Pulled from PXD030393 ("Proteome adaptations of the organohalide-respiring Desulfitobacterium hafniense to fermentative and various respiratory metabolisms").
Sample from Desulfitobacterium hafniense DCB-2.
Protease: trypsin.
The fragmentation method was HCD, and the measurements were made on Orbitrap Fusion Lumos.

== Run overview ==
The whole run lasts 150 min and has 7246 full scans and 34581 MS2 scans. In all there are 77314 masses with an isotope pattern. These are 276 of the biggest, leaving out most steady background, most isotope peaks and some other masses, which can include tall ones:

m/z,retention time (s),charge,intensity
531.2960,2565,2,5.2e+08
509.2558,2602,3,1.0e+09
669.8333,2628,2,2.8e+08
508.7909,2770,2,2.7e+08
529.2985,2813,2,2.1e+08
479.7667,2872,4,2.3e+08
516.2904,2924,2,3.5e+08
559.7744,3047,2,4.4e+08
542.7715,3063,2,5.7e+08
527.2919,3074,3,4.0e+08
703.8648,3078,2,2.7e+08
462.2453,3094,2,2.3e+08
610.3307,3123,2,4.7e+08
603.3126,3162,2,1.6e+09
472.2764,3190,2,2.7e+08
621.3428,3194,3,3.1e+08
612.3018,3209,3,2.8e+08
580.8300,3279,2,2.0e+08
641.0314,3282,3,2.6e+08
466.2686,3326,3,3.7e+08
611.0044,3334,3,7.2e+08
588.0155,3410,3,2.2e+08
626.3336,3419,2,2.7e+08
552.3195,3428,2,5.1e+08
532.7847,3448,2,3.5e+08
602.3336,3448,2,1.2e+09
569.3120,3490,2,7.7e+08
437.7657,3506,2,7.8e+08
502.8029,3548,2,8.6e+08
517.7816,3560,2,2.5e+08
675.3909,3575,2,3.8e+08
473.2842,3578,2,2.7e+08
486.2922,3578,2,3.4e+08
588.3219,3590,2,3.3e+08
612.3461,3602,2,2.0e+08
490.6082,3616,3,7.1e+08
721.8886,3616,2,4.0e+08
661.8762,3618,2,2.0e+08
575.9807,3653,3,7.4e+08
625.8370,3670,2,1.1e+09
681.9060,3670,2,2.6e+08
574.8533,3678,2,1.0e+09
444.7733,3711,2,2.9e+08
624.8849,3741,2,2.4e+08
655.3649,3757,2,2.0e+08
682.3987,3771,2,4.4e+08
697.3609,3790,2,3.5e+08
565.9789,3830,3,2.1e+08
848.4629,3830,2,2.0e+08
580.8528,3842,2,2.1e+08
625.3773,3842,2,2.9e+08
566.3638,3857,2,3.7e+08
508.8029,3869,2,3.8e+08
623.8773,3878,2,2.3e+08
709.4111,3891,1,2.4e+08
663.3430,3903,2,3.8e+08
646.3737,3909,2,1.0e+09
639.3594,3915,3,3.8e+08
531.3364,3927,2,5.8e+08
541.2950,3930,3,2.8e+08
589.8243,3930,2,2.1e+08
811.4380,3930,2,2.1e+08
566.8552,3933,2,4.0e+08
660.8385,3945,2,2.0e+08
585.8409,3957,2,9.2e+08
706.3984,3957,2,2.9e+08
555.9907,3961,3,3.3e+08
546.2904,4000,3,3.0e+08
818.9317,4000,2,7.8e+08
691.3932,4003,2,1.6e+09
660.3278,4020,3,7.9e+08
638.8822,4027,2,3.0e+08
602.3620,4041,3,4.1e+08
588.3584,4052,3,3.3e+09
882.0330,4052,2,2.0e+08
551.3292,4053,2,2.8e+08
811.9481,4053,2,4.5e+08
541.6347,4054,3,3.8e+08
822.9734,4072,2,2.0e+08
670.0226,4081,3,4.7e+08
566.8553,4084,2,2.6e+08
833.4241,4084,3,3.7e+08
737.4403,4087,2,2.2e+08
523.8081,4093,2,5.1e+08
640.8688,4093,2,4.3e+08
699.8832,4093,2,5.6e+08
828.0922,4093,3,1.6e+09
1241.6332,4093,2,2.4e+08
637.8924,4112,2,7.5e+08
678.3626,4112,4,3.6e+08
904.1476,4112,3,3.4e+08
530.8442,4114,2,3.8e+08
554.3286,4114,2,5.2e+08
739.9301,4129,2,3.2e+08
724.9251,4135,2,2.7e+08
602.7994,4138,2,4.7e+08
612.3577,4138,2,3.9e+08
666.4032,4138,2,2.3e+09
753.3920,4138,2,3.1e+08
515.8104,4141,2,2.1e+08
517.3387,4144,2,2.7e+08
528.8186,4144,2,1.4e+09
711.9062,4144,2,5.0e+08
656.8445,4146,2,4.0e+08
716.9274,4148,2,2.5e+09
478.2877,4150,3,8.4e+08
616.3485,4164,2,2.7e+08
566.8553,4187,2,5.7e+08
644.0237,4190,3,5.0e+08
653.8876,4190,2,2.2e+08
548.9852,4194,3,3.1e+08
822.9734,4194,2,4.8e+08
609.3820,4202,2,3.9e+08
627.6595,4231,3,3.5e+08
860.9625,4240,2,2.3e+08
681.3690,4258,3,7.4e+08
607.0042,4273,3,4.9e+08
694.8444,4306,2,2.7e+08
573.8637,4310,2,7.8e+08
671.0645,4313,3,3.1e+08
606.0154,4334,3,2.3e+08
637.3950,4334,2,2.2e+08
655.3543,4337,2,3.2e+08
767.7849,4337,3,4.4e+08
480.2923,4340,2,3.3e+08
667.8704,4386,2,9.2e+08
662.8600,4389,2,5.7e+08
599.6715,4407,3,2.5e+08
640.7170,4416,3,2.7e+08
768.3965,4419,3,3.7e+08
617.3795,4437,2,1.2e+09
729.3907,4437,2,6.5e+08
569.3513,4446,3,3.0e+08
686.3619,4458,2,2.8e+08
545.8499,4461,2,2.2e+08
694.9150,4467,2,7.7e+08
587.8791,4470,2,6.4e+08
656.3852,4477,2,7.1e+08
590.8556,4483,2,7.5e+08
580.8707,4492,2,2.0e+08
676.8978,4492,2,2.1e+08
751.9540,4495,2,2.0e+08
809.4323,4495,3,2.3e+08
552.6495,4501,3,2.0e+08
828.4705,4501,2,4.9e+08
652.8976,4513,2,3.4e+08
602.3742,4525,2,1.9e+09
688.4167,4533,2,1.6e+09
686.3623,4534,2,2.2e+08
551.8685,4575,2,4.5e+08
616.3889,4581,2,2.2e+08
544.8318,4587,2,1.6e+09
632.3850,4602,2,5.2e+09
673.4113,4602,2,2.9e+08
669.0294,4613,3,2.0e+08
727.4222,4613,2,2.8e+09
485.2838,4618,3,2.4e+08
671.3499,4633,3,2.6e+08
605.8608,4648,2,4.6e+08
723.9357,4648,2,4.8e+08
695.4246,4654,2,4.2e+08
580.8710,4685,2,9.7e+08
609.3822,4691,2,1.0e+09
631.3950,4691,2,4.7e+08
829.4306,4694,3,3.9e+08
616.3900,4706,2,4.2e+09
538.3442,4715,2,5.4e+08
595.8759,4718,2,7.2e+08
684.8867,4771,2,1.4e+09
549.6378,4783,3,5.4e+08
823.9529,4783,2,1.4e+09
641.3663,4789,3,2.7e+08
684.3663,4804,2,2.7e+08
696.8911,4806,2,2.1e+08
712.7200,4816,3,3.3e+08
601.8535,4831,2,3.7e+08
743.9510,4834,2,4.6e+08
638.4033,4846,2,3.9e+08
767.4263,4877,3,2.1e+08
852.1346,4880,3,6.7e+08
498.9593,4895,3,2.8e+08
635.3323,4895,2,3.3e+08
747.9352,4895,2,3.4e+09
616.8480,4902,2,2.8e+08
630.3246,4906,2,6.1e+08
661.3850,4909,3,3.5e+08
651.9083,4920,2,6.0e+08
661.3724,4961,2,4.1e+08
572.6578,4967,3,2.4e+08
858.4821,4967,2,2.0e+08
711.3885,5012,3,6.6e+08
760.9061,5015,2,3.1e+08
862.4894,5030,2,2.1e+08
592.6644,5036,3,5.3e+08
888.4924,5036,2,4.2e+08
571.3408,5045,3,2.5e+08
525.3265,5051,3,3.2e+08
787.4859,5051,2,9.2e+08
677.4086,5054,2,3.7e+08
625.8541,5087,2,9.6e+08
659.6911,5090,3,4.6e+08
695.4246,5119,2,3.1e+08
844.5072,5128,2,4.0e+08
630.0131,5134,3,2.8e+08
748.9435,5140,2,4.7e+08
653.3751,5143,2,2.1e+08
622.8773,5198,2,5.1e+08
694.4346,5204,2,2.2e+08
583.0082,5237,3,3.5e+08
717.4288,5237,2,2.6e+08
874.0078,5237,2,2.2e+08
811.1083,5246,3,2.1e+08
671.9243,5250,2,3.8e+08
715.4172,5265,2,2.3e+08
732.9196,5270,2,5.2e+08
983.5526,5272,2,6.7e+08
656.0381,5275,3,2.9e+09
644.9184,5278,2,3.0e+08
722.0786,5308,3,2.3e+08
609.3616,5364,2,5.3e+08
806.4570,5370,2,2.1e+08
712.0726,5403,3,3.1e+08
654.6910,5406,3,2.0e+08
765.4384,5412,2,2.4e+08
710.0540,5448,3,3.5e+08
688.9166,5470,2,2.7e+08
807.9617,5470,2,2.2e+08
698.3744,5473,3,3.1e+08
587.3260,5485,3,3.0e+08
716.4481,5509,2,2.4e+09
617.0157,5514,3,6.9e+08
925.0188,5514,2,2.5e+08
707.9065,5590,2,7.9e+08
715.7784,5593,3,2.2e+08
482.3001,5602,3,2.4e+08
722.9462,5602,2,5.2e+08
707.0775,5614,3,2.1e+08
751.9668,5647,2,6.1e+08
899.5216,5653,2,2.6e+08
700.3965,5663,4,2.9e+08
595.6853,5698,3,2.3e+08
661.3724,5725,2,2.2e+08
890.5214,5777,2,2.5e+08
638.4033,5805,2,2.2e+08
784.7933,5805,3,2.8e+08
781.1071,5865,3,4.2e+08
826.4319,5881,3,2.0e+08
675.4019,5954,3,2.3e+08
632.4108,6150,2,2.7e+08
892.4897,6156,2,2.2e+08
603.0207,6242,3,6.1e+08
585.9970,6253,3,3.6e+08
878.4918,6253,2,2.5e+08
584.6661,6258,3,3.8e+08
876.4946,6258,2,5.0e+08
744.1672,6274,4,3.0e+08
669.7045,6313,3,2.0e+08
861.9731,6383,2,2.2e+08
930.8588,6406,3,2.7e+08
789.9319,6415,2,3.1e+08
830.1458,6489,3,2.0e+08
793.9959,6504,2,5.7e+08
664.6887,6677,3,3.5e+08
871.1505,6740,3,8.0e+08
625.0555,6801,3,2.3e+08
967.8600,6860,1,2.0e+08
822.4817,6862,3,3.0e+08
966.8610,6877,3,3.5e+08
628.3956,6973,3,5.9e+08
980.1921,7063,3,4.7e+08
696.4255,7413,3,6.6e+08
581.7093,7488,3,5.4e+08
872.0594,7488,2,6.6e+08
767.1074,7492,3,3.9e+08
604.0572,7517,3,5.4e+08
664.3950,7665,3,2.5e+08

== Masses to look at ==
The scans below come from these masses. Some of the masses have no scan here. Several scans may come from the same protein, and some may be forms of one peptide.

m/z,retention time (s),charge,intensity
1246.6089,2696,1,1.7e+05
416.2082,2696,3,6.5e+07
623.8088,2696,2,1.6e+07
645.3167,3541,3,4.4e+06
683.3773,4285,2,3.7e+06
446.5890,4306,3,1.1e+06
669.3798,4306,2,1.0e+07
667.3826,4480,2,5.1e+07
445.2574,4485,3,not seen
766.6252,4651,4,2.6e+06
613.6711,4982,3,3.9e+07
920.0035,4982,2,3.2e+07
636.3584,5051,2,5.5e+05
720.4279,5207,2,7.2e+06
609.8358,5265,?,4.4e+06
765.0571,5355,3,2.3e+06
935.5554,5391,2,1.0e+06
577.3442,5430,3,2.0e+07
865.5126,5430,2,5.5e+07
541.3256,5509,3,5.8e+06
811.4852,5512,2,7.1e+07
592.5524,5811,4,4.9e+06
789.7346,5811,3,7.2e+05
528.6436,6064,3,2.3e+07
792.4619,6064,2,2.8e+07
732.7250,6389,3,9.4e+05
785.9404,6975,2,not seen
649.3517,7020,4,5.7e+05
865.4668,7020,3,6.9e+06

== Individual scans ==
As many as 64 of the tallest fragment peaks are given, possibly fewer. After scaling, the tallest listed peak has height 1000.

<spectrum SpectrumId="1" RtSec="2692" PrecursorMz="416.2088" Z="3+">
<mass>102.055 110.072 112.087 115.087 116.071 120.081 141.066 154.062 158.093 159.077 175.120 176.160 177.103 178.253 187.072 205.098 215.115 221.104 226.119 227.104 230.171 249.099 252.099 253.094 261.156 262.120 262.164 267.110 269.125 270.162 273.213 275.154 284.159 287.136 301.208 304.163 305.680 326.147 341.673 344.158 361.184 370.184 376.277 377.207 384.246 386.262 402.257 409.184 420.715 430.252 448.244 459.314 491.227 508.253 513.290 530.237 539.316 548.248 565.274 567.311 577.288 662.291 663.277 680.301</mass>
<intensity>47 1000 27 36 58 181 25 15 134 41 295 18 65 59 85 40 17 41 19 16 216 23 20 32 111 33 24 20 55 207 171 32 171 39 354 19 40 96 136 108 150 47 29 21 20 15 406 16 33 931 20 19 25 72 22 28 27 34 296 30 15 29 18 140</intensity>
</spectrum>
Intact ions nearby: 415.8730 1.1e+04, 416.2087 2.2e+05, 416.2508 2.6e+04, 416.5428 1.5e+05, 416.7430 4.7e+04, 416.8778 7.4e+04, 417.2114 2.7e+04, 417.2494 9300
Assignment: [TMT6plex]-AEHDGFGER - 0.99
Ions assigned:
mz,ion
175.12,y1 +R
304.16,y2 +E
361.18,y3 +G
508.25,y4 +F
565.27,y5 +G
680.30,y6 +D
409.18,y7++ +H
301.21,b1 +[TMT6plex]-A
430.25,b2 +E
567.31,b3 +H
284.16,b3++
341.67,b4++ +D
370.18,b5++ +G
158.09,y1-NH3
287.14,y2-NH3
344.16,y3-NH3
491.23,y4-NH3
548.25,y5-NH3
662.29,y6-H2O
663.28,y6-NH3
275.15,b3-H2O++
273.21,a1
402.26,a2
539.32,a3
159.08,GE-CO internal
177.10,GF-CO internal
187.07,GE internal
205.10,GF internal
249.10,EH-H2O internal
253.09,HD internal
262.12,GFG internal
267.11,EH internal
102.06,imm. E
110.07,imm. H
112.09,imm. R-NH3
120.08,imm. F
230.17,tag ion

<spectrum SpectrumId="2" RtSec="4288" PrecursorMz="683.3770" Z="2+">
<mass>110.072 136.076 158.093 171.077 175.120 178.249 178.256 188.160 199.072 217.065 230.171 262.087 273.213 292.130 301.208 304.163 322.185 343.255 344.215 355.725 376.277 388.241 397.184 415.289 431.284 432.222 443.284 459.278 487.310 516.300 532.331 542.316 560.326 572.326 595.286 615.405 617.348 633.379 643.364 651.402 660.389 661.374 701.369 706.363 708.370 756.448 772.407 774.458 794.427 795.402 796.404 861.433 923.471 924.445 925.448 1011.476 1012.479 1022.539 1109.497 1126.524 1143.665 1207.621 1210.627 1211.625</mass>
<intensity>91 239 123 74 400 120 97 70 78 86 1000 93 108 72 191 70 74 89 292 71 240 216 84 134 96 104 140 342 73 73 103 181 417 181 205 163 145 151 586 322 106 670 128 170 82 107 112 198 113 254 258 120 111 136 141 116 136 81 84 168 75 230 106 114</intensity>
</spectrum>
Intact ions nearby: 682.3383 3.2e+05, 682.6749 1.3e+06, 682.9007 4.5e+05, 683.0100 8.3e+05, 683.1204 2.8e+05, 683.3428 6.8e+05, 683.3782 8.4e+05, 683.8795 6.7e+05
Assignment: [TMT6plex]-NVEAW[Dioxidation]EK[TMT6plex] - 0.90
Ions assigned:
mz,ion
376.28,y1 +K[TMT6plex]
794.43,y4 +AW[Dioxidation]E
923.47,y5 +E
1022.54,y6 +V
344.22,b1 +[TMT6plex]-N
443.28,b2 +V
572.33,b3 +E
643.36,b4 +A
861.43,b5 +W[Dioxidation]
487.31,y2-H2O
706.36,y3-NH3
415.29,a2
230.17,tag ion

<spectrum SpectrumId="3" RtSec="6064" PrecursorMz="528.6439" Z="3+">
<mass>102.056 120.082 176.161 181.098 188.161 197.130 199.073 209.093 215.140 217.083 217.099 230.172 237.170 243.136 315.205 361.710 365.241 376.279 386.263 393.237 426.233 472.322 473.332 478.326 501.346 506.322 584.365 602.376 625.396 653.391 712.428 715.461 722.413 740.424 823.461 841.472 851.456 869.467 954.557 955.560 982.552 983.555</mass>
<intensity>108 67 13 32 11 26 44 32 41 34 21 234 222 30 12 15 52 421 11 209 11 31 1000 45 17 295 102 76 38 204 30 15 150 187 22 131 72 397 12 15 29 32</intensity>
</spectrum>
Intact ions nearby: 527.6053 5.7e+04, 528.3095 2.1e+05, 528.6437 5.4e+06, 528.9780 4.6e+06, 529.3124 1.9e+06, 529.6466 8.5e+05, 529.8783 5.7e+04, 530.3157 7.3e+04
Assignment: [TMT6plex]-YLFSEIEPK[TMT6plex] - 0.99
Ions assigned:
mz,ion
376.28,y1 +K[TMT6plex]
473.33,y2 +P
237.17,y2++
602.38,y3 +E
715.46,y4 +I
393.24,b1 +[TMT6plex]-Y
506.32,b2 +L
653.39,b3 +F
740.42,b4 +S
869.47,b5 +E
982.55,b6 +I
584.37,y3-H2O
722.41,b4-H2O
851.46,b5-H2O
365.24,a1
478.33,a2
625.40,a3
712.43,a4
841.47,a5
954.56,a6
199.07,SE-H2O internal
215.14,EI-CO internal
217.08,SE internal
243.14,EI internal
102.06,imm. E
120.08,imm. F
230.17,tag ion
983.56,b6 isotope

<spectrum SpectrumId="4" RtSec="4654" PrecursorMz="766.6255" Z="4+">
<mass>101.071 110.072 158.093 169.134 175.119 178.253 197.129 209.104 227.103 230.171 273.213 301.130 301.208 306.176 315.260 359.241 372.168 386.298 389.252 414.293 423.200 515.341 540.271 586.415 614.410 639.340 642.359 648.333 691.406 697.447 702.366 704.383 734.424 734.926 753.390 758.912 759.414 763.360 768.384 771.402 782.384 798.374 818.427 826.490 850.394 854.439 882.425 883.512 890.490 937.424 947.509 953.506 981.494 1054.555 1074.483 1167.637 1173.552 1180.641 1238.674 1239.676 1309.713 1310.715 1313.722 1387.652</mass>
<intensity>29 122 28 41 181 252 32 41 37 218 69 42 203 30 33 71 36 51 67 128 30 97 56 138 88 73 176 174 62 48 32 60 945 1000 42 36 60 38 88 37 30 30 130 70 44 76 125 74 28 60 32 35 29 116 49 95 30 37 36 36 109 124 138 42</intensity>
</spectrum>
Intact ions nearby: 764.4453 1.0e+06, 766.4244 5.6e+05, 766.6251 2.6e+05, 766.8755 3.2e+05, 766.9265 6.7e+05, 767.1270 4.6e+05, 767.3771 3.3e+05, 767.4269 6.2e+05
Assignment: [TMT6plex]-M[Oxidation]YVENVQPVYHAVDVHSSN[Deamidated]GSDLTR - 0.99
Ions assigned:
mz,ion
175.12,y1 +R
389.25,y3 +LT
648.33,y6 +GSD
763.36,y7 +N[Deamidated]
850.39,y8 +S
937.42,y9 +S
1074.48,y10 +H
1173.55,y11 +V
1387.65,y13 +VD
798.37,y15++ +HA
540.27,b2 +[TMT6plex]-M[Oxidation]Y
639.34,b3 +V
768.38,b4 +E
882.43,b5 +N
981.49,b6 +V
158.09,y1-NH3
704.38,b4-CH4SO
818.43,b5-CH4SO
101.07,imm. Q
110.07,imm. H
230.17,tag ion

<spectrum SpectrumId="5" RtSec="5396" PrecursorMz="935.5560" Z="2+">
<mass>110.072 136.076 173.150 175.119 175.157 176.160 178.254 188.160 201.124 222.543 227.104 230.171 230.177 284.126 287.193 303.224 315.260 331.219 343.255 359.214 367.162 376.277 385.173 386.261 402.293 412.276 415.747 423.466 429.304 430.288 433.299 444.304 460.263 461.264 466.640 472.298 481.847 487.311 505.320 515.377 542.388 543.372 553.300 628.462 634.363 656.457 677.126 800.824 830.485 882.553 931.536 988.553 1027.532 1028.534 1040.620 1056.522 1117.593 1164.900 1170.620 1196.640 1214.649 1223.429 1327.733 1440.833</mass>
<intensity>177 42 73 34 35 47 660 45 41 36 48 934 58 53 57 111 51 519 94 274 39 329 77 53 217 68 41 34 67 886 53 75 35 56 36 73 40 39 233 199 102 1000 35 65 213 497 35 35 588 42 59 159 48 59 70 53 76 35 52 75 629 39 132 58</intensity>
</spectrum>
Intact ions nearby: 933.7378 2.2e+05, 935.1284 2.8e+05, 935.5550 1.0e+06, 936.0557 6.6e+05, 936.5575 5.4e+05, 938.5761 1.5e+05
Assignment: [TMT6plex]-TVILPEGTPVEEK[TMT6plex] - 0.99
Ions assigned:
mz,ion
376.28,y1 +K[TMT6plex]
505.32,y2 +E
634.36,y3 +E
830.49,y5 +PV
931.54,y6 +T
988.55,y7 +G
1117.59,y8 +E
1214.65,y9 +P
1327.73,y10 +L
1440.83,y11 +I
331.22,b1 +[TMT6plex]-T
430.29,b2 +V
543.37,b3 +I
656.46,b4 +L
882.55,b6 +PE
1040.62,b8 +GT
487.31,y2-H2O
1196.64,y9-H2O
412.28,b2-H2O
303.22,a1
402.29,a2
515.38,a3
628.46,a4
227.10,PE internal
284.13,PEG internal
385.17,PEGT internal
230.17,tag ion

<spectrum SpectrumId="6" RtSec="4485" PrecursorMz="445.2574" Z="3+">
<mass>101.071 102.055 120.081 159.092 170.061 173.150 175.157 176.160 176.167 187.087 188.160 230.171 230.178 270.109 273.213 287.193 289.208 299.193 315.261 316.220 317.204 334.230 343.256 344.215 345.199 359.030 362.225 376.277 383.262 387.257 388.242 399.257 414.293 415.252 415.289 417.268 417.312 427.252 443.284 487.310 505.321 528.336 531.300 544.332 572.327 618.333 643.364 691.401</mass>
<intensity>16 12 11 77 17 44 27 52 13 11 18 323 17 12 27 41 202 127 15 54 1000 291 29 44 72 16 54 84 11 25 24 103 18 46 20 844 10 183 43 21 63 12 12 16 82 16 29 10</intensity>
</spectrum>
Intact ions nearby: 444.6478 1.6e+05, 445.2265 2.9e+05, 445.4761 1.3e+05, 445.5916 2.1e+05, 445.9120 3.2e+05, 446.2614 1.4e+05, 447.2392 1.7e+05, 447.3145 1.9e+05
Against scan 2, the neutral mass is about 31.99 Da lighter. Shared peaks include that scan's b1, b2, b3, b4 and y1.
Assignment: [TMT6plex]-NVEAWEK[TMT6plex] - 0.90
Ions assigned:
mz,ion
376.28,y1 +K[TMT6plex]
505.32,y2 +E
691.40,y3 +W
344.22,b1 +[TMT6plex]-N
443.28,b2 +V
572.33,b3 +E
643.36,b4 +A
487.31,y2-H2O
316.22,a1
415.29,a2
544.33,a3
102.06,imm. E
159.09,imm. W
230.17,tag ion

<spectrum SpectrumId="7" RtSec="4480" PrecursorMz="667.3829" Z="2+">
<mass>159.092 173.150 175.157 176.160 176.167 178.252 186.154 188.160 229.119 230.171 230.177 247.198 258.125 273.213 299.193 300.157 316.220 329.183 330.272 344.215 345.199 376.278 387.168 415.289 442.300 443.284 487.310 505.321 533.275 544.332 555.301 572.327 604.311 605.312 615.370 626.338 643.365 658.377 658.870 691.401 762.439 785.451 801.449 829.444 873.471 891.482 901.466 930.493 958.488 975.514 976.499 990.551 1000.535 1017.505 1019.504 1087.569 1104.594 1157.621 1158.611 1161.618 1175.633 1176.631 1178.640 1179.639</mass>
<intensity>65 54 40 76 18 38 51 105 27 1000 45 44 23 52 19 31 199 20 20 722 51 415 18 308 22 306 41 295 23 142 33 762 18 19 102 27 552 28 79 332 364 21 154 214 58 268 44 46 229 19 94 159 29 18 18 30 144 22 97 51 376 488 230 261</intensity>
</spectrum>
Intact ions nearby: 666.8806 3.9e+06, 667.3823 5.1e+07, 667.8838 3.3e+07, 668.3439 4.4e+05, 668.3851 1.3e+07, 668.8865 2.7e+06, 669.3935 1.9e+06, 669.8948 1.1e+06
Same neutral mass as scan 6, at another charge and at about the same time. The peaks in common include scan 6's b1, b2, b3, b4, y1, y2 and y3.
Assignment: [TMT6plex]-NVEAWEK[TMT6plex] - 0.99
Ions assigned:
mz,ion
376.28,y1 +K[TMT6plex]
505.32,y2 +E
691.40,y3 +W
762.44,y4 +A
891.48,y5 +E
990.55,y6 +V
344.22,b1 +[TMT6plex]-N
443.28,b2 +V
572.33,b3 +E
643.37,b4 +A
829.44,b5 +W
958.49,b6 +E
487.31,y2-H2O
873.47,y5-H2O
555.30,b3-NH3
626.34,b4-NH3
316.22,a1
415.29,a2
544.33,a3
615.37,a4
801.45,a5
930.49,a6
658.38,p-H2O++
658.87,p-NH3++
229.12,VE internal
258.13,AW internal
300.16,VEA internal
387.17,EAW internal
159.09,imm. W
230.17,tag ion

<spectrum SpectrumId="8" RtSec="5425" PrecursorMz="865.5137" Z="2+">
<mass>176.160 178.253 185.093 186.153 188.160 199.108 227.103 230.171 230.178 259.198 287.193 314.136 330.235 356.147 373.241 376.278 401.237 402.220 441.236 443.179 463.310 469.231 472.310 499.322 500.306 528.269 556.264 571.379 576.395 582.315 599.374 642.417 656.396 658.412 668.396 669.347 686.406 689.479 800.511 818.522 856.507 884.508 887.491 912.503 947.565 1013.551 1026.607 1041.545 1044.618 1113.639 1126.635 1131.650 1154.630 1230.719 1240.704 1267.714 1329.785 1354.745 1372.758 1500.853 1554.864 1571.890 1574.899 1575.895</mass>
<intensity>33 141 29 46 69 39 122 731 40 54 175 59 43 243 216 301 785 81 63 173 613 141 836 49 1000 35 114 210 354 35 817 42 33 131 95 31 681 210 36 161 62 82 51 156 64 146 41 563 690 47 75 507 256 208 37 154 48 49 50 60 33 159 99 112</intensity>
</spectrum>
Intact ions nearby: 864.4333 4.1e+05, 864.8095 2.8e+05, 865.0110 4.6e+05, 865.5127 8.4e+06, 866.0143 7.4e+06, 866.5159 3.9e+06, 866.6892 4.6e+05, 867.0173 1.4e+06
Assignment: [TMT6plex]-GNVVSPEEIISK[TMT6plex] - 0.99
Ions assigned:
mz,ion
376.28,y1 +K[TMT6plex]
463.31,y2 +S
576.40,y3 +I
689.48,y4 +I
818.52,y5 +E
947.57,y6 +E
1044.62,y7 +P
1131.65,y8 +S
1230.72,y9 +V
1329.79,y10 +V
287.19,b1 +[TMT6plex]-G
401.24,b2 +N
500.31,b3 +V
599.37,b4 +V
686.41,b5 +S
912.50,b7 +PE
1041.55,b8 +E
1154.63,b9 +I
1267.71,b10 +I
1354.75,b11 +S
800.51,y5-H2O
1026.61,y7-H2O
1113.64,y8-H2O
656.40,y10-H2O++
668.40,b5-H2O
259.20,a1
373.24,a2
472.31,a3
571.38,a4
658.41,a5
884.51,a7
1013.55,a8
1126.64,a9
856.51,p-H2O++
185.09,SP internal
199.11,PE-CO internal
227.10,PE internal
314.14,SPE internal
356.15,PEE internal
443.18,SPEE internal
469.23,PEEI internal
582.32,PEEII internal
669.35,PEEIIS internal
230.17,tag ion

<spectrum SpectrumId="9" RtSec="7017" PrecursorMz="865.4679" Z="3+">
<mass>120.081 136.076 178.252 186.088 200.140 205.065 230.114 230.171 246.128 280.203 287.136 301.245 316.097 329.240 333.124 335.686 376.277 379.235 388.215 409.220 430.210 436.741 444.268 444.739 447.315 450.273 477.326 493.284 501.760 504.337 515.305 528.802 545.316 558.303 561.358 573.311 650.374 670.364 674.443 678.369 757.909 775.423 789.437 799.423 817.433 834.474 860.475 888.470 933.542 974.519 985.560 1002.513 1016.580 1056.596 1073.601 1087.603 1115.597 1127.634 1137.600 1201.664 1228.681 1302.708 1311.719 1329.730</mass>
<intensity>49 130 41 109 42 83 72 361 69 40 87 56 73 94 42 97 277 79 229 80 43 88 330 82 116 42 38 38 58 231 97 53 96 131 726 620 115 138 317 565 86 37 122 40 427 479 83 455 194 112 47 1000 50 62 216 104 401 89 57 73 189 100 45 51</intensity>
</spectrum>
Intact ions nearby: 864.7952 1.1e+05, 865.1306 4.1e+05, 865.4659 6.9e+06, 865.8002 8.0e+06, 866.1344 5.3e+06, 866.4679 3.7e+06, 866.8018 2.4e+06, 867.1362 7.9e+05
Assignment: [TMT6plex]-VDEPFANLLTQGM[Oxidation]VC[Carbamidomethyl]LGGAK[TMT6plex] - 0.99
Ions assigned:
mz,ion
376.28,y1 +K[TMT6plex]
447.32,y2 +A
504.34,y3 +G
561.36,y4 +G
674.44,y5 +L
834.47,y6 +C[Carbamidomethyl]
933.54,y7 +V
1137.60,y9 +GM[Oxidation]
329.24,b1 +[TMT6plex]-V
444.27,b2 +D
573.31,b3 +E
670.36,b4 +P
817.43,b5 +F
888.47,b6 +A
1002.51,b7 +N
1115.60,b8 +L
1228.68,b9 +L
1329.73,b10 +T
1016.58,y8-CH4SO
1073.60,y9-CH4SO
1201.66,y10-CH4SO
1302.71,y11-CH4SO
799.42,b5-H2O
1311.72,b10-H2O
301.25,a1
545.32,a3
789.44,a5
860.48,a6
974.52,a7
1087.60,a8
186.09,AN internal
205.07,GM[Oxidation] internal
230.11,TQ internal
287.14,TQG internal
333.12,QGM[Oxidation] internal
430.21,PFAN internal
120.08,imm. F
230.17,tag ion

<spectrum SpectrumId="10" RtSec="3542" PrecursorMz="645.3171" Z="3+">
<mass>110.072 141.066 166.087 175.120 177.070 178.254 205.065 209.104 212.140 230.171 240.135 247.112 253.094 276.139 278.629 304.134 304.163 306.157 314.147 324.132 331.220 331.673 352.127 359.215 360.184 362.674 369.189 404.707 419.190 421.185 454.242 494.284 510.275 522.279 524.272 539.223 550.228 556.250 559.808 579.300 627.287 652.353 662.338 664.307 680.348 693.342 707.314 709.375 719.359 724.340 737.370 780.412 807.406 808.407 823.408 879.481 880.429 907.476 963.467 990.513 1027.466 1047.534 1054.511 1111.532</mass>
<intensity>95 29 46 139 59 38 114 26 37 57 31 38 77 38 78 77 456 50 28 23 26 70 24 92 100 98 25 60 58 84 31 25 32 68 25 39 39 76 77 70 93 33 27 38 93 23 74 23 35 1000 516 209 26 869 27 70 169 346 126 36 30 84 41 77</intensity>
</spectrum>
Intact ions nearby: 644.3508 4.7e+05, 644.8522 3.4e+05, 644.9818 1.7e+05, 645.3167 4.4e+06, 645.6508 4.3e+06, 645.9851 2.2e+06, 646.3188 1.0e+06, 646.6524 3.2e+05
Assignment: [TMT6plex]-EYGTGAVM[Oxidation]GVPAHDER - 0.99
Ions assigned:
mz,ion
175.12,y1 +R
304.16,y2 +E
419.19,y3 +D
556.25,y4 +H
278.63,y4++
627.29,y5 +A
314.15,y5++
724.34,y6 +P
362.67,y6++
823.41,y7 +V
880.43,y8 +G
1027.47,y9 +M[Oxidation]
359.22,b1 +[TMT6plex]-E
522.28,b2 +Y
579.30,b3 +G
680.35,b4 +T
737.37,b5 +G
808.41,b6 +A
907.48,b7 +V
1054.51,b8 +M[Oxidation]
1111.53,b9 +G
539.22,y4-NH3
707.31,y6-NH3
963.47,y9-CH4SO
662.34,b4-H2O
719.36,b5-H2O
990.51,b8-CH4SO
1047.53,b9-CH4SO
331.22,a1
494.28,a2
652.35,a4
709.38,a5
780.41,a6
879.48,a7
177.07,M[Oxidation]G-CO internal
205.07,M[Oxidation]G internal
209.10,AH internal
247.11,VM[Oxidation] internal
253.09,HD internal
304.13,VM[Oxidation]G internal
306.16,PAH internal
324.13,AHD internal
421.19,PAHD internal
550.23,PAHDE internal
110.07,imm. H
230.17,tag ion

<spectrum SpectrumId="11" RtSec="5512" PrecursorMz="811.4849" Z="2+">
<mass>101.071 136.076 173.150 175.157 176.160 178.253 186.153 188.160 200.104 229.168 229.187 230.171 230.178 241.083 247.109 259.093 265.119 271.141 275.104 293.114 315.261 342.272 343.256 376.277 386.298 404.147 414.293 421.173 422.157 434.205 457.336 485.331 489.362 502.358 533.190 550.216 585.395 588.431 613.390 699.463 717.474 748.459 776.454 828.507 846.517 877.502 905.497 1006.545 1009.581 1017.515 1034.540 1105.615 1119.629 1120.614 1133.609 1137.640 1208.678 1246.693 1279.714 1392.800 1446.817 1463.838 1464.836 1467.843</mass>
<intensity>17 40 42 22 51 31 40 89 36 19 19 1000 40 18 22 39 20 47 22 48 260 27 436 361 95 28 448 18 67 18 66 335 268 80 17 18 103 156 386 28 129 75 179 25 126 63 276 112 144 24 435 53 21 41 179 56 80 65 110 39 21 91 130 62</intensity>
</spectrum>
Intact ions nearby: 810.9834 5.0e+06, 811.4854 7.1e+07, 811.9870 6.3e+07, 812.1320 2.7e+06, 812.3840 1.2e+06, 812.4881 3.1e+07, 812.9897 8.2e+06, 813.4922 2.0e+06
Assignment: [TMT6plex]-LAAQYEEVLK[TMT6plex] - 0.99
Ions assigned:
mz,ion
376.28,y1 +K[TMT6plex]
489.36,y2 +L
588.43,y3 +V
717.47,y4 +E
846.52,y5 +E
1009.58,y6 +Y
1137.64,y7 +Q
1208.68,y8 +A
1279.71,y9 +A
343.26,b1 +[TMT6plex]-L
414.29,b2 +A
485.33,b3 +A
613.39,b4 +Q
776.45,b5 +Y
905.50,b6 +E
1034.54,b7 +E
1133.61,b8 +V
1246.69,b9 +L
699.46,y4-H2O
828.51,y5-H2O
1119.63,y7-H2O
1120.61,y7-NH3
1017.52,b7-NH3
315.26,a1
386.30,a2
457.34,a3
585.40,a4
748.46,a5
877.50,a6
1006.55,a7
1105.62,a8
200.10,AQ internal
241.08,EE-H2O internal
259.09,EE internal
265.12,YE-CO internal
271.14,AAQ internal
275.10,YE-H2O internal
293.11,YE internal
404.15,YEE-H2O internal
421.17,QYE internal
422.16,YEE internal
434.21,AAQY internal
550.22,QYEE internal
101.07,imm. Q
136.08,imm. Y
230.17,tag ion

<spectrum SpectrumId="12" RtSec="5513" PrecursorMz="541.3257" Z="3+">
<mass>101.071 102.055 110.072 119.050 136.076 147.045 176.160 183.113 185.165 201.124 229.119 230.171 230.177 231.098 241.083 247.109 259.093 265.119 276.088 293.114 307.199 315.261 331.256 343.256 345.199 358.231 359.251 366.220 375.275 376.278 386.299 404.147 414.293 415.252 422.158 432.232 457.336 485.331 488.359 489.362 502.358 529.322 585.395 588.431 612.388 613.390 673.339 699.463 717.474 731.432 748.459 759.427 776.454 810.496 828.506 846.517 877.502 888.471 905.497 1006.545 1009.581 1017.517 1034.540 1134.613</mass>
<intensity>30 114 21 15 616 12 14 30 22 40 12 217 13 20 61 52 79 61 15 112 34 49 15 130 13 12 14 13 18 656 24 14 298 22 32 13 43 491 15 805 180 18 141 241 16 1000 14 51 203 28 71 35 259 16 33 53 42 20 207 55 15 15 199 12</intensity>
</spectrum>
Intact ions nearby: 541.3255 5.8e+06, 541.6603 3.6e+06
The same neutral mass as scan 11, at another charge and at about the same time. Recurring here: scan 11's b6, b7, y1, y2, y3, y4, y5 and y6.
Assignment: [TMT6plex]-LAAQYEEVLK[TMT6plex] - 0.99
Ions assigned:
mz,ion
376.28,y1 +K[TMT6plex]
489.36,y2 +L
588.43,y3 +V
717.47,y4 +E
846.52,y5 +E
1009.58,y6 +Y
343.26,b1 +[TMT6plex]-L
414.29,b2 +A
485.33,b3 +A
613.39,b4 +Q
776.45,b5 +Y
905.50,b6 +E
1034.54,b7 +E
359.25,y1-NH3
699.46,y4-H2O
828.51,y5-H2O
415.25,y5-NH3++
759.43,b5-NH3
888.47,b6-NH3
1017.52,b7-NH3
315.26,a1
386.30,a2
457.34,a3
585.40,a4
748.46,a5
877.50,a6
1006.55,a7
201.12,EV-CO internal
229.12,EV internal
231.10,EE-CO internal
241.08,EE-H2O internal
259.09,EE internal
265.12,YE-CO internal
293.11,YE internal
404.15,YEE-H2O internal
422.16,YEE internal
101.07,imm. Q
102.06,imm. E
136.08,imm. Y
230.17,tag ion

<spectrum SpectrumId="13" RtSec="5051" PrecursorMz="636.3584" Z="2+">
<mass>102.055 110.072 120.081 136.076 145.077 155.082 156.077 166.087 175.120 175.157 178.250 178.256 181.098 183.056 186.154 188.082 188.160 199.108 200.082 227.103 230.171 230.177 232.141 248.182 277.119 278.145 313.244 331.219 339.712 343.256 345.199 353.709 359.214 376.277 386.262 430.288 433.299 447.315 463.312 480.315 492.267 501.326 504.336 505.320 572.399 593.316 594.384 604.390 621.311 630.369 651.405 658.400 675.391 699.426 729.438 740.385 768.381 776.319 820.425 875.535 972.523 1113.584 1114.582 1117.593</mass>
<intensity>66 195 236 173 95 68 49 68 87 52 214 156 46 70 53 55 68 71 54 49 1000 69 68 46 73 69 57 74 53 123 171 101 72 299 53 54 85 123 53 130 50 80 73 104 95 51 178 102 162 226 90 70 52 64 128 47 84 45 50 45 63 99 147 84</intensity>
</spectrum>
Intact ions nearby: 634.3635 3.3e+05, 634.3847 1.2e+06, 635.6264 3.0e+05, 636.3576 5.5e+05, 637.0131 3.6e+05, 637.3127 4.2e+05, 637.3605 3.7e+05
Assignment: [TMT6plex]-DFEFAGK[TMT6plex] - 0.99
Ions assigned:
mz,ion
376.28,y1 +K[TMT6plex]
433.30,y2 +G
504.34,y3 +A
651.41,y4 +F
345.20,b1 +[TMT6plex]-D
492.27,b2 +F
621.31,b3 +E
768.38,b4 +F
593.32,a3
740.39,a4
102.06,imm. E
120.08,imm. F
230.17,tag ion

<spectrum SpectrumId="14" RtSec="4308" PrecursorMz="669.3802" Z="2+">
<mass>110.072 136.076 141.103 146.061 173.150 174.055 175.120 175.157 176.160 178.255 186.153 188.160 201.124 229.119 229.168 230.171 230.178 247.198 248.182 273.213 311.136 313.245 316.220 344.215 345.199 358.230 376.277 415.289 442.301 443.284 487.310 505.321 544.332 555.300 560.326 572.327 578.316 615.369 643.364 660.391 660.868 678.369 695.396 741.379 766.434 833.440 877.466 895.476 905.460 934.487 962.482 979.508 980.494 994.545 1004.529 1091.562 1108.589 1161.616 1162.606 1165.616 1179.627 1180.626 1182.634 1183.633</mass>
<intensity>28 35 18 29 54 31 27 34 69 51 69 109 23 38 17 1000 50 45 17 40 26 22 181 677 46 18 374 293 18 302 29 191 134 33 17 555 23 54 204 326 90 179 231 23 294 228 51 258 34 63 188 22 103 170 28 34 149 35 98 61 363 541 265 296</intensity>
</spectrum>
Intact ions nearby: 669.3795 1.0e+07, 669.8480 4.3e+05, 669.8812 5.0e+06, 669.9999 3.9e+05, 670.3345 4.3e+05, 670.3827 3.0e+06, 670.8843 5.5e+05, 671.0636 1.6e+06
Against scan 7, the neutral mass is about 3.99 Da heavier. Shared peaks include scan 7's b1, b2, b3, b4, y1 and y2. Moved by the same mass: that scan's b5 to 833.44, b6 to 962.48, y3 to 695.40, y4 to 766.43, y5 to 895.48.
Assignment: [TMT6plex]-NVEAW[Trp->Kynurenin]EK[TMT6plex] - 0.90
Ions assigned:
mz,ion
376.28,y1 +K[TMT6plex]
505.32,y2 +E
695.40,y3 +W[Trp->Kynurenin]
766.43,y4 +A
895.48,y5 +E
994.55,y6 +V
344.22,b1 +[TMT6plex]-N
443.28,b2 +V
572.33,b3 +E
643.36,b4 +A
833.44,b5 +W[Trp->Kynurenin]
962.48,b6 +E
487.31,y2-H2O
678.37,y3-NH3
877.47,y5-H2O
555.30,b3-NH3
316.22,a1
415.29,a2
544.33,a3
615.37,a4
934.49,a6
660.87,p-NH3++
201.12,VE-CO internal
229.12,VE internal
230.17,tag ion

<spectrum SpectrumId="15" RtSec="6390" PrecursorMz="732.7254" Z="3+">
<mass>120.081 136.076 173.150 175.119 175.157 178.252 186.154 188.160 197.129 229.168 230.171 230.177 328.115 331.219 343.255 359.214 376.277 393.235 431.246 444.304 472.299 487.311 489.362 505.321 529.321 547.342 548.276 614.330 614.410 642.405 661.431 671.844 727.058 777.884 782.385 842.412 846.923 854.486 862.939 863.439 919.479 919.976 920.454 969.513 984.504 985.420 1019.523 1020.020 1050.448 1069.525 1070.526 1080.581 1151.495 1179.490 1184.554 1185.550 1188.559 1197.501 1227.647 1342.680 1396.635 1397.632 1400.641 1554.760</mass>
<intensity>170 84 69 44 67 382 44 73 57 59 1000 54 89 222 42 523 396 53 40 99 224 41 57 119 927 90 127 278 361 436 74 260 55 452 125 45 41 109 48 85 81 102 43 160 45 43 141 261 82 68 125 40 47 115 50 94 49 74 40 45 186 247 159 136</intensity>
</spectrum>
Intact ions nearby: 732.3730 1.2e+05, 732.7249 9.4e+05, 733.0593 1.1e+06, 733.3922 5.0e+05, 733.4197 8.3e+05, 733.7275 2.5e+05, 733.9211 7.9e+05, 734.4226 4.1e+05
Assignment: not identified

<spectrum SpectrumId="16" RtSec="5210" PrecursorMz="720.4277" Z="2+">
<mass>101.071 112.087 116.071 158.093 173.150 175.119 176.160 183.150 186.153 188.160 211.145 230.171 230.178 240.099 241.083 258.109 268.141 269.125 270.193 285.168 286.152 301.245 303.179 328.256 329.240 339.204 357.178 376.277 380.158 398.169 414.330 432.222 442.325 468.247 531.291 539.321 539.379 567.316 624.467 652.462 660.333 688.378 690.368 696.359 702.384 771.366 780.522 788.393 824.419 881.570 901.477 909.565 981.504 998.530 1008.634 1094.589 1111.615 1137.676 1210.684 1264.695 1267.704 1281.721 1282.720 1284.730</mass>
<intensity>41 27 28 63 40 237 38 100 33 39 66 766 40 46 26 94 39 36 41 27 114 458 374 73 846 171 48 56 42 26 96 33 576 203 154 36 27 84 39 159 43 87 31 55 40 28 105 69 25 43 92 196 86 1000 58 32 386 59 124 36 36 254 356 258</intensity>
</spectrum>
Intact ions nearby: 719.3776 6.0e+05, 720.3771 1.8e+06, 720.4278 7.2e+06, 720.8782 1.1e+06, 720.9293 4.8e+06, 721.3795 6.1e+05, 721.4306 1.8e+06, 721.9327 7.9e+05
Assignment: [TMT6plex]-VIPLQEVEQR - 0.99
Ions assigned:
mz,ion
175.12,y1 +R
303.18,y2 +Q
432.22,y3 +E
531.29,y4 +V
660.33,y5 +E
788.39,y6 +Q
901.48,y7 +L
998.53,y8 +P
1111.62,y9 +I
329.24,b1 +[TMT6plex]-V
442.33,b2 +I
539.38,b3 +P
652.46,b4 +L
780.52,b5 +Q
909.57,b6 +E
1008.63,b7 +V
1137.68,b8 +E
158.09,y1-NH3
285.17,y2-H2O
286.15,y2-NH3
771.37,y6-NH3
981.50,y8-NH3
1094.59,y9-NH3
301.25,a1
414.33,a2
624.47,a4
881.57,a6
183.15,IP-CO internal
211.15,IP internal
240.10,QE-H2O internal
258.11,QE internal
339.20,PLQ internal
357.18,QEV internal
468.25,PLQE internal
567.32,PLQEV internal
696.36,PLQEVE internal
101.07,imm. Q
112.09,imm. R-NH3
230.17,tag ion

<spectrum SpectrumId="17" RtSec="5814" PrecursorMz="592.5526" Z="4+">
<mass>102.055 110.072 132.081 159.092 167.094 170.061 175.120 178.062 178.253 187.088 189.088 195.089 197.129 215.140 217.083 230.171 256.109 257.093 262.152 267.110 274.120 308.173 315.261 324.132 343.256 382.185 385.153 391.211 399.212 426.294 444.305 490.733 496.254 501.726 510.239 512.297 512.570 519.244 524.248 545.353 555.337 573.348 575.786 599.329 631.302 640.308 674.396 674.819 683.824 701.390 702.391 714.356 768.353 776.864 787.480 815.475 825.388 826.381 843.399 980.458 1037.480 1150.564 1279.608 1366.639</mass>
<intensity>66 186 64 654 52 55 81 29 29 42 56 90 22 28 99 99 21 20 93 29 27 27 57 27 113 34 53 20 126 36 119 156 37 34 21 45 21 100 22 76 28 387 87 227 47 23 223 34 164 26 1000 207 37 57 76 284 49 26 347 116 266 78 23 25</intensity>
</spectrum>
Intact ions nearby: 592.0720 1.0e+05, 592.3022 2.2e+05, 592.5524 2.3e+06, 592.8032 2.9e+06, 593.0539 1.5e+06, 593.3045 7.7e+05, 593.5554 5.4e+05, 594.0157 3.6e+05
Assignment: [TMT6plex]-ITEEIWSELGHEDSIHSR - 0.99
Ions assigned:
mz,ion
175.12,y1 +R
262.15,y2 +S
399.21,y3 +H
512.30,y4 +I
599.33,y5 +S
714.36,y6 +D
843.40,y7 +E
980.46,y8 +H
490.73,y8++
1037.48,y9 +G
519.24,y9++
1150.56,y10 +L
575.79,y10++
1279.61,y11 +E
640.31,y11++
1366.64,y12 +S
683.82,y12++
776.86,y13++ +W
343.26,b1 +[TMT6plex]-I
444.31,b2 +T
573.35,b3 +E
702.39,b4 +E
815.48,b5 +I
382.19,y3-NH3
825.39,y7-H2O
826.38,y7-NH3
510.24,y9-H2O++
631.30,y11-H2O++
674.82,y12-H2O++
768.35,y13-NH3++
426.29,b2-H2O
555.34,b3-H2O
315.26,a1
545.35,a3
674.40,a4
787.48,a5
167.09,GH-CO internal
189.09,SE-CO internal
195.09,GH internal
217.08,SE internal
256.11,WS-H2O internal
267.11,HE internal
274.12,WS internal
308.17,LGH internal
324.13,GHE internal
102.06,imm. E
110.07,imm. H
159.09,imm. W
230.17,tag ion

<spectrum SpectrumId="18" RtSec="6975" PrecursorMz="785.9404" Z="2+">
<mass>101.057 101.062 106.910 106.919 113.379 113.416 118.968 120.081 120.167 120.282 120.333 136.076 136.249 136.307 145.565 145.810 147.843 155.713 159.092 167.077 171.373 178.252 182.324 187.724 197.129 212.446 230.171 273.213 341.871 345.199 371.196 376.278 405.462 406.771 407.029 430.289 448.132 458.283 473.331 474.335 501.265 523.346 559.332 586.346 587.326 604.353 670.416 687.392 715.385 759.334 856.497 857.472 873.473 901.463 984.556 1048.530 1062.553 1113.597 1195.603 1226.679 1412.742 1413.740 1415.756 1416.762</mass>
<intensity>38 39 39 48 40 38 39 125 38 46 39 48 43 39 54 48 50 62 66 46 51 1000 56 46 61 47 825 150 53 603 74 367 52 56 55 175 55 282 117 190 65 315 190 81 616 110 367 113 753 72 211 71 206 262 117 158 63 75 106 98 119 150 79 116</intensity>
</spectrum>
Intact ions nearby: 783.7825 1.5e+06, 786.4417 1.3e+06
Assignment: [TMT6plex]-DLEQWFFK[TMT6plex] - 0.99
Ions assigned:
mz,ion
376.28,y1 +K[TMT6plex]
523.35,y2 +F
670.42,y3 +F
856.50,y4 +W
984.56,y5 +Q
1113.60,y6 +E
1226.68,y7 +L
345.20,b1 +[TMT6plex]-D
458.28,b2 +L
587.33,b3 +E
715.39,b4 +Q
901.46,b5 +W
1048.53,b6 +F
1195.60,b7 +F
430.29,a2
559.33,a3
687.39,a4
873.47,a5
371.20,LEQ internal
120.08,imm. F
159.09,imm. W
230.17,tag ion

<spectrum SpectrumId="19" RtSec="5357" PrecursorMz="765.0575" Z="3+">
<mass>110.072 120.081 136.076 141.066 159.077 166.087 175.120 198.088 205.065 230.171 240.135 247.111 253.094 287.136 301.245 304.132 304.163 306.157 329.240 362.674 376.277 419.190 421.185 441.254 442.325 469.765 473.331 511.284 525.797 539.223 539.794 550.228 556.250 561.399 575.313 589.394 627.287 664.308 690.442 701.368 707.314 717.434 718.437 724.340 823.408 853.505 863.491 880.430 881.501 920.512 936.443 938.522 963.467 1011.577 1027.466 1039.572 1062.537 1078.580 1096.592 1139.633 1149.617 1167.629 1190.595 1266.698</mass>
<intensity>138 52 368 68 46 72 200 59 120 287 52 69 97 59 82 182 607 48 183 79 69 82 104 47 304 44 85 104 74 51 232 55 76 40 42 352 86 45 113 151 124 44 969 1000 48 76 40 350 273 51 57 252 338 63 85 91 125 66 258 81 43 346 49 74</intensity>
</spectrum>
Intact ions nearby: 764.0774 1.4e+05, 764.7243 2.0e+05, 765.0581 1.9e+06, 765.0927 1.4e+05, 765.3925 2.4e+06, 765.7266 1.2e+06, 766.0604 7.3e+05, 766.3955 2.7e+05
Compared with scan 10, this peptide measures about 359.22 Da heavier. Recurring here: that scan's y3, y4, y5, y6, y6++, y7, y8 and y9. Moved by the same mass: scan 10's b1 to 718.44 (b4 here), b2 to 881.50 (b5 here), b3 to 938.52 (b6 here), b4 to 1039.57 (b7 here), b5 to 1096.59 (b8 here).
Assignment: [TMT6plex]-VLFEYGTGAVM[Oxidation]GVPAHDER - 0.99
Ions assigned:
mz,ion
175.12,y1 +R
304.16,y2 +E
419.19,y3 +D
556.25,y4 +H
627.29,y5 +A
724.34,y6 +P
362.67,y6++
823.41,y7 +V
880.43,y8 +G
1027.47,y9 +M[Oxidation]
329.24,b1 +[TMT6plex]-V
442.33,b2 +L
589.39,b3 +F
718.44,b4 +E
881.50,b5 +Y
938.52,b6 +G
1039.57,b7 +T
1096.59,b8 +G
1167.63,b9 +A
1266.70,b10 +V
287.14,y2-NH3
539.22,y4-NH3
707.31,y6-NH3
963.47,y9-CH4SO
1062.54,y10-CH4SO
1190.60,y12-CH4SO
863.49,b5-H2O
920.51,b6-H2O
1078.58,b8-H2O
1149.62,b9-H2O
301.25,a1
561.40,a3
690.44,a4
853.51,a5
1011.58,a7
1139.63,a9
141.07,GT-H2O internal
159.08,GT internal
205.07,M[Oxidation]G internal
247.11,VM[Oxidation] internal
253.09,HD internal
304.13,VM[Oxidation]G internal
306.16,PAH internal
421.19,PAHD internal
550.23,PAHDE internal
110.07,imm. H
120.08,imm. F
136.08,imm. Y
230.17,tag ion

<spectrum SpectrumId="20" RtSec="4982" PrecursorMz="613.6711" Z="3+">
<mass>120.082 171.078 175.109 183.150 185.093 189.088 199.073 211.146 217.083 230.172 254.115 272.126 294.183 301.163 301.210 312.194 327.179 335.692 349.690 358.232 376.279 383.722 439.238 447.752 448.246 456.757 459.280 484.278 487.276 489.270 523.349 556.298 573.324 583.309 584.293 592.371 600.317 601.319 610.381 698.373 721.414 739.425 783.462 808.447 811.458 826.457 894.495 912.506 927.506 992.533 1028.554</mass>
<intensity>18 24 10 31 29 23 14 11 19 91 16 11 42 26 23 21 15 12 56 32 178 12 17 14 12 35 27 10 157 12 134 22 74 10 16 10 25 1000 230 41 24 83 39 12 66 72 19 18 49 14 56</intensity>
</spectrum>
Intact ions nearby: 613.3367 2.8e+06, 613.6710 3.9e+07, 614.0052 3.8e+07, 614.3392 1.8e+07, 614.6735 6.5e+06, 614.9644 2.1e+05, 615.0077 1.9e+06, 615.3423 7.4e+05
Assignment: [TMT6plex]-AGENPLTTSESFK[TMT6plex] - 0.99
Ions assigned:
mz,ion
376.28,y1 +K[TMT6plex]
523.35,y2 +F
610.38,y3 +S
739.43,y4 +E
826.46,y5 +S
927.51,y6 +T
1028.55,y7 +T
301.21,b1 +[TMT6plex]-A
358.23,b2 +G
487.28,b3 +E
601.32,b4 +N
698.37,b5 +P
811.46,b6 +L
912.51,b7 +T
592.37,y3-H2O
721.41,y4-H2O
808.45,y5-H2O
583.31,b4-H2O
584.29,b4-NH3
894.50,b7-H2O
459.28,a3
573.32,a4
783.46,a6
171.08,TS-H2O internal
183.15,PL-CO internal
189.09,TS internal
199.07,SE-H2O internal
211.15,PL internal
217.08,SE internal
294.18,PLT-H2O internal
312.19,PLT internal
120.08,imm. F
230.17,tag ion

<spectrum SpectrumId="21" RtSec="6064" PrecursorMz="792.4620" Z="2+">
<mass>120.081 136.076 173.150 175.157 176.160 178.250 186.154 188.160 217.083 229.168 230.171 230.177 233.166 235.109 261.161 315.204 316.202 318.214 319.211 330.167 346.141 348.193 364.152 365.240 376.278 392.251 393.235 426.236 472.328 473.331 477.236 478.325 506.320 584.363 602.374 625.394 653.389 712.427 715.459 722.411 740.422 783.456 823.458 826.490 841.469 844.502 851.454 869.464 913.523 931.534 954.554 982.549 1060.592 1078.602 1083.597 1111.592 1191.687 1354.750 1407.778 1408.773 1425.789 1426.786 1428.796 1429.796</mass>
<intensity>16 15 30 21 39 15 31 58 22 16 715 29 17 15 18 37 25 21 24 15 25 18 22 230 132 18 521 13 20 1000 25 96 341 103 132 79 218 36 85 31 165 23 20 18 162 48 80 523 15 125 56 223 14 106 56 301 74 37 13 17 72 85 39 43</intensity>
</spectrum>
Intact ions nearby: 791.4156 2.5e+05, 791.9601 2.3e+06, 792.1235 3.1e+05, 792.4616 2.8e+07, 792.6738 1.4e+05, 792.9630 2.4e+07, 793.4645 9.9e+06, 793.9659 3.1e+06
The same neutral mass as scan 3, in a different charge state and at about the same time. Recurring here: scan 3's b3, b4, b5, b6, y1, y2, y3 and y4.
Assignment: [TMT6plex]-YLFSEIEPK[TMT6plex] - 0.99
Ions assigned:
mz,ion
376.28,y1 +K[TMT6plex]
473.33,y2 +P
602.37,y3 +E
715.46,y4 +I
844.50,y5 +E
931.53,y6 +S
1078.60,y7 +F
1191.69,y8 +L
393.24,b1 +[TMT6plex]-Y
506.32,b2 +L
653.39,b3 +F
740.42,b4 +S
869.46,b5 +E
982.55,b6 +I
1111.59,b7 +E
584.36,y3-H2O
826.49,y5-H2O
913.52,y6-H2O
1060.59,y7-H2O
722.41,b4-H2O
851.45,b5-H2O
365.24,a1
478.33,a2
625.39,a3
712.43,a4
841.47,a5
954.55,a6
1083.60,a7
783.46,p-H2O++
217.08,SE internal
233.17,LF-CO internal
235.11,FS internal
261.16,LF internal
330.17,SEI internal
346.14,FSE-H2O internal
348.19,LFS internal
364.15,FSE internal
477.24,LFSE internal
120.08,imm. F
136.08,imm. Y
230.17,tag ion

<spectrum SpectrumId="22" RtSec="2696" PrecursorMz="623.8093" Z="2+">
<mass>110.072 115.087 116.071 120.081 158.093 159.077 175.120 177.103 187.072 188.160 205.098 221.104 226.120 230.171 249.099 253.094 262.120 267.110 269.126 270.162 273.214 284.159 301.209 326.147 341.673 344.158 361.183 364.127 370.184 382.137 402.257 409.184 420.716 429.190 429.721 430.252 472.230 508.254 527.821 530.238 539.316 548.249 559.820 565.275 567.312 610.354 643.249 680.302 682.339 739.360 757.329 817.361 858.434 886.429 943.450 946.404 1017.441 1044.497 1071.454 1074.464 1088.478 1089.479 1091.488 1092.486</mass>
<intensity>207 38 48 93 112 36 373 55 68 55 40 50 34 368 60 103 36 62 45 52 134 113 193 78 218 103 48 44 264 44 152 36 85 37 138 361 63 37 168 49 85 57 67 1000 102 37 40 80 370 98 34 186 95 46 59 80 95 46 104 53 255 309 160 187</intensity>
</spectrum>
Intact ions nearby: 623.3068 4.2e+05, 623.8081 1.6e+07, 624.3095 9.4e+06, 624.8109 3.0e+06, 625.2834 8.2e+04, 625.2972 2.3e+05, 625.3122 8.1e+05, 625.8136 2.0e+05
The same neutral mass as scan 1, in a different charge state and at about the same time. Shared peaks include that scan's b4++, b5++, y1, y3, y4, y5, y6 and y7++.
Assignment: [TMT6plex]-AEHDGFGER - 0.99
Ions assigned:
mz,ion
175.12,y1 +R
361.18,y3 +GE
508.25,y4 +F
565.28,y5 +G
680.30,y6 +D
817.36,y7 +H
409.18,y7++
946.40,y8 +E
301.21,b1 +[TMT6plex]-A
430.25,b2 +E
567.31,b3 +H
682.34,b4 +D
341.67,b4++
739.36,b5 +G
370.18,b5++
886.43,b6 +F
943.45,b7 +G
472.23,b7++
158.09,y1-NH3
344.16,y3-NH3
548.25,y5-NH3
273.21,a1
402.26,a2
539.32,a3
858.43,a6
159.08,GE-CO internal
177.10,GF-CO internal
187.07,GE internal
205.10,GF internal
249.10,EH-H2O internal
253.09,HD internal
262.12,GFG internal
267.11,EH internal
364.13,EHD-H2O internal
382.14,EHD internal
110.07,imm. H
120.08,imm. F
230.17,tag ion

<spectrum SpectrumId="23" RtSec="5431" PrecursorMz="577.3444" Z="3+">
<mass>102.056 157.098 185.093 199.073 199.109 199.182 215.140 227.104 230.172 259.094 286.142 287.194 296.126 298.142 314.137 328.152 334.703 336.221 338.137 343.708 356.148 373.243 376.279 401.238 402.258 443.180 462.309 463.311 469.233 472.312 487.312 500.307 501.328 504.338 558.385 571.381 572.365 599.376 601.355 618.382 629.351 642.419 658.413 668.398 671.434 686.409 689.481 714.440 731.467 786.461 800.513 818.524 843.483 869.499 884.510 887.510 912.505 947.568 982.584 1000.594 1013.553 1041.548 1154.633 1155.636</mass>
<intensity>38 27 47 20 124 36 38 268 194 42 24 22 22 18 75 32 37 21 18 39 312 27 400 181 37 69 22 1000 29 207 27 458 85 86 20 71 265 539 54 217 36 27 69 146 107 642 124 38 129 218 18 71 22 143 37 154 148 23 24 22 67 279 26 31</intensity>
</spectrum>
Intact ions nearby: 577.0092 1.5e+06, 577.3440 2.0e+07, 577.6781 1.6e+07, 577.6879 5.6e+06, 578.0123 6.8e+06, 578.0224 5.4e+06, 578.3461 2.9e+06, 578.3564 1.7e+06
The same neutral mass as scan 8, at another charge and at about the same time. Shared peaks include scan 8's b7, b8, b9, y1, y2, y4, y5 and y6.
Assignment: [TMT6plex]-GNVVSPEEIISK[TMT6plex] - 0.99
Ions assigned:
mz,ion
376.28,y1 +K[TMT6plex]
463.31,y2 +S
689.48,y4 +II
818.52,y5 +E
947.57,y6 +E
287.19,b1 +[TMT6plex]-G
401.24,b2 +N
500.31,b3 +V
599.38,b4 +V
686.41,b5 +S
912.51,b7 +PE
1041.55,b8 +E
1154.63,b9 +I
558.39,y3-H2O
800.51,y5-H2O
668.40,b5-H2O
373.24,a2
472.31,a3
571.38,a4
658.41,a5
884.51,a7
1013.55,a8
157.10,SP-CO internal
185.09,SP internal
199.11,PE-CO internal
227.10,PE internal
259.09,EE internal
296.13,SPE-H2O internal
314.14,SPE internal
338.14,PEE-H2O internal
356.15,PEE internal
443.18,SPEE internal
469.23,PEEI internal
102.06,imm. E
230.17,tag ion
1155.64,b9 isotope

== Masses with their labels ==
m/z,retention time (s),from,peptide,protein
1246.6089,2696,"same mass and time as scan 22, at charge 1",[TMT6plex]-AEHDGFGER,leuS
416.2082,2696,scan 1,[TMT6plex]-AEHDGFGER,leuS
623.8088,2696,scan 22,[TMT6plex]-AEHDGFGER,leuS
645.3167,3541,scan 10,[TMT6plex]-EYGTGAVM[Oxidation]GVPAHDER,leuS
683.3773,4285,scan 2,[TMT6plex]-NVEAW[Dioxidation]EK[TMT6plex],leuS
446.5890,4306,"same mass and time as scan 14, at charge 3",[TMT6plex]-NVEAW[Trp->Kynurenin]EK[TMT6plex],leuS
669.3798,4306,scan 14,[TMT6plex]-NVEAW[Trp->Kynurenin]EK[TMT6plex],leuS
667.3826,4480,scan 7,[TMT6plex]-NVEAWEK[TMT6plex],leuS
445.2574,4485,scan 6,[TMT6plex]-NVEAWEK[TMT6plex],leuS
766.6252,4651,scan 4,[TMT6plex]-M[Oxidation]YVENVQPVYHAVDVHSSN[Deamidated]GSDLTR,Radical SAM domain protein (B8FTT8)
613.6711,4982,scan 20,[TMT6plex]-AGENPLTTSESFK[TMT6plex],leuS
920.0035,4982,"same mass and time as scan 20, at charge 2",[TMT6plex]-AGENPLTTSESFK[TMT6plex],leuS
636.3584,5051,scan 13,[TMT6plex]-DFEFAGK[TMT6plex],leuS
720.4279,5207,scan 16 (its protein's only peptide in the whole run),[TMT6plex]-VIPLQEVEQR,"Sigma54 specific transcriptional regulator, Fis family (B8FYR4) (rests on one peptide)"
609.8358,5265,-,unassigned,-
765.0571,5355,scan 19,[TMT6plex]-VLFEYGTGAVM[Oxidation]GVPAHDER,leuS
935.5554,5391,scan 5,[TMT6plex]-TVILPEGTPVEEK[TMT6plex],leuS
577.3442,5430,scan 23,[TMT6plex]-GNVVSPEEIISK[TMT6plex],leuS
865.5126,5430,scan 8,[TMT6plex]-GNVVSPEEIISK[TMT6plex],leuS
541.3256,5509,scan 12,[TMT6plex]-LAAQYEEVLK[TMT6plex],leuS
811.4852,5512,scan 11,[TMT6plex]-LAAQYEEVLK[TMT6plex],leuS
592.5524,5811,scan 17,[TMT6plex]-ITEEIWSELGHEDSIHSR,leuS
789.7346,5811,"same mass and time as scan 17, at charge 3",[TMT6plex]-ITEEIWSELGHEDSIHSR,leuS
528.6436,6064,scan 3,[TMT6plex]-YLFSEIEPK[TMT6plex],leuS
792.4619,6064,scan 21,[TMT6plex]-YLFSEIEPK[TMT6plex],leuS
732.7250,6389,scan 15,unassigned,-
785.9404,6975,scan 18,[TMT6plex]-DLEQWFFK[TMT6plex],leuS
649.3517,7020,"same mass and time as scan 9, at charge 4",[TMT6plex]-VDEPFANLLTQGM[Oxidation]VC[Carbamidomethyl]LGGAK[TMT6plex],leuS
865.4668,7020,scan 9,[TMT6plex]-VDEPFANLLTQGM[Oxidation]VC[Carbamidomethyl]LGGAK[TMT6plex],leuS

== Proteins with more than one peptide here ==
- Scans 1, 2, 3, 5, 6, 7, 8, 9, 10, 11, 12, 13, 14, 17, 18, 19, 20, 21, 22 and 23: 13 peptides of Leucine--tRNA ligase (leuS, B8FUR3). These scans cover residues 5-13, 187-194, 329-354, 361-373, 398-404, 409-417, 468-480, 564-583, 589-600, 640-649 and 735-752 of its 827 residues.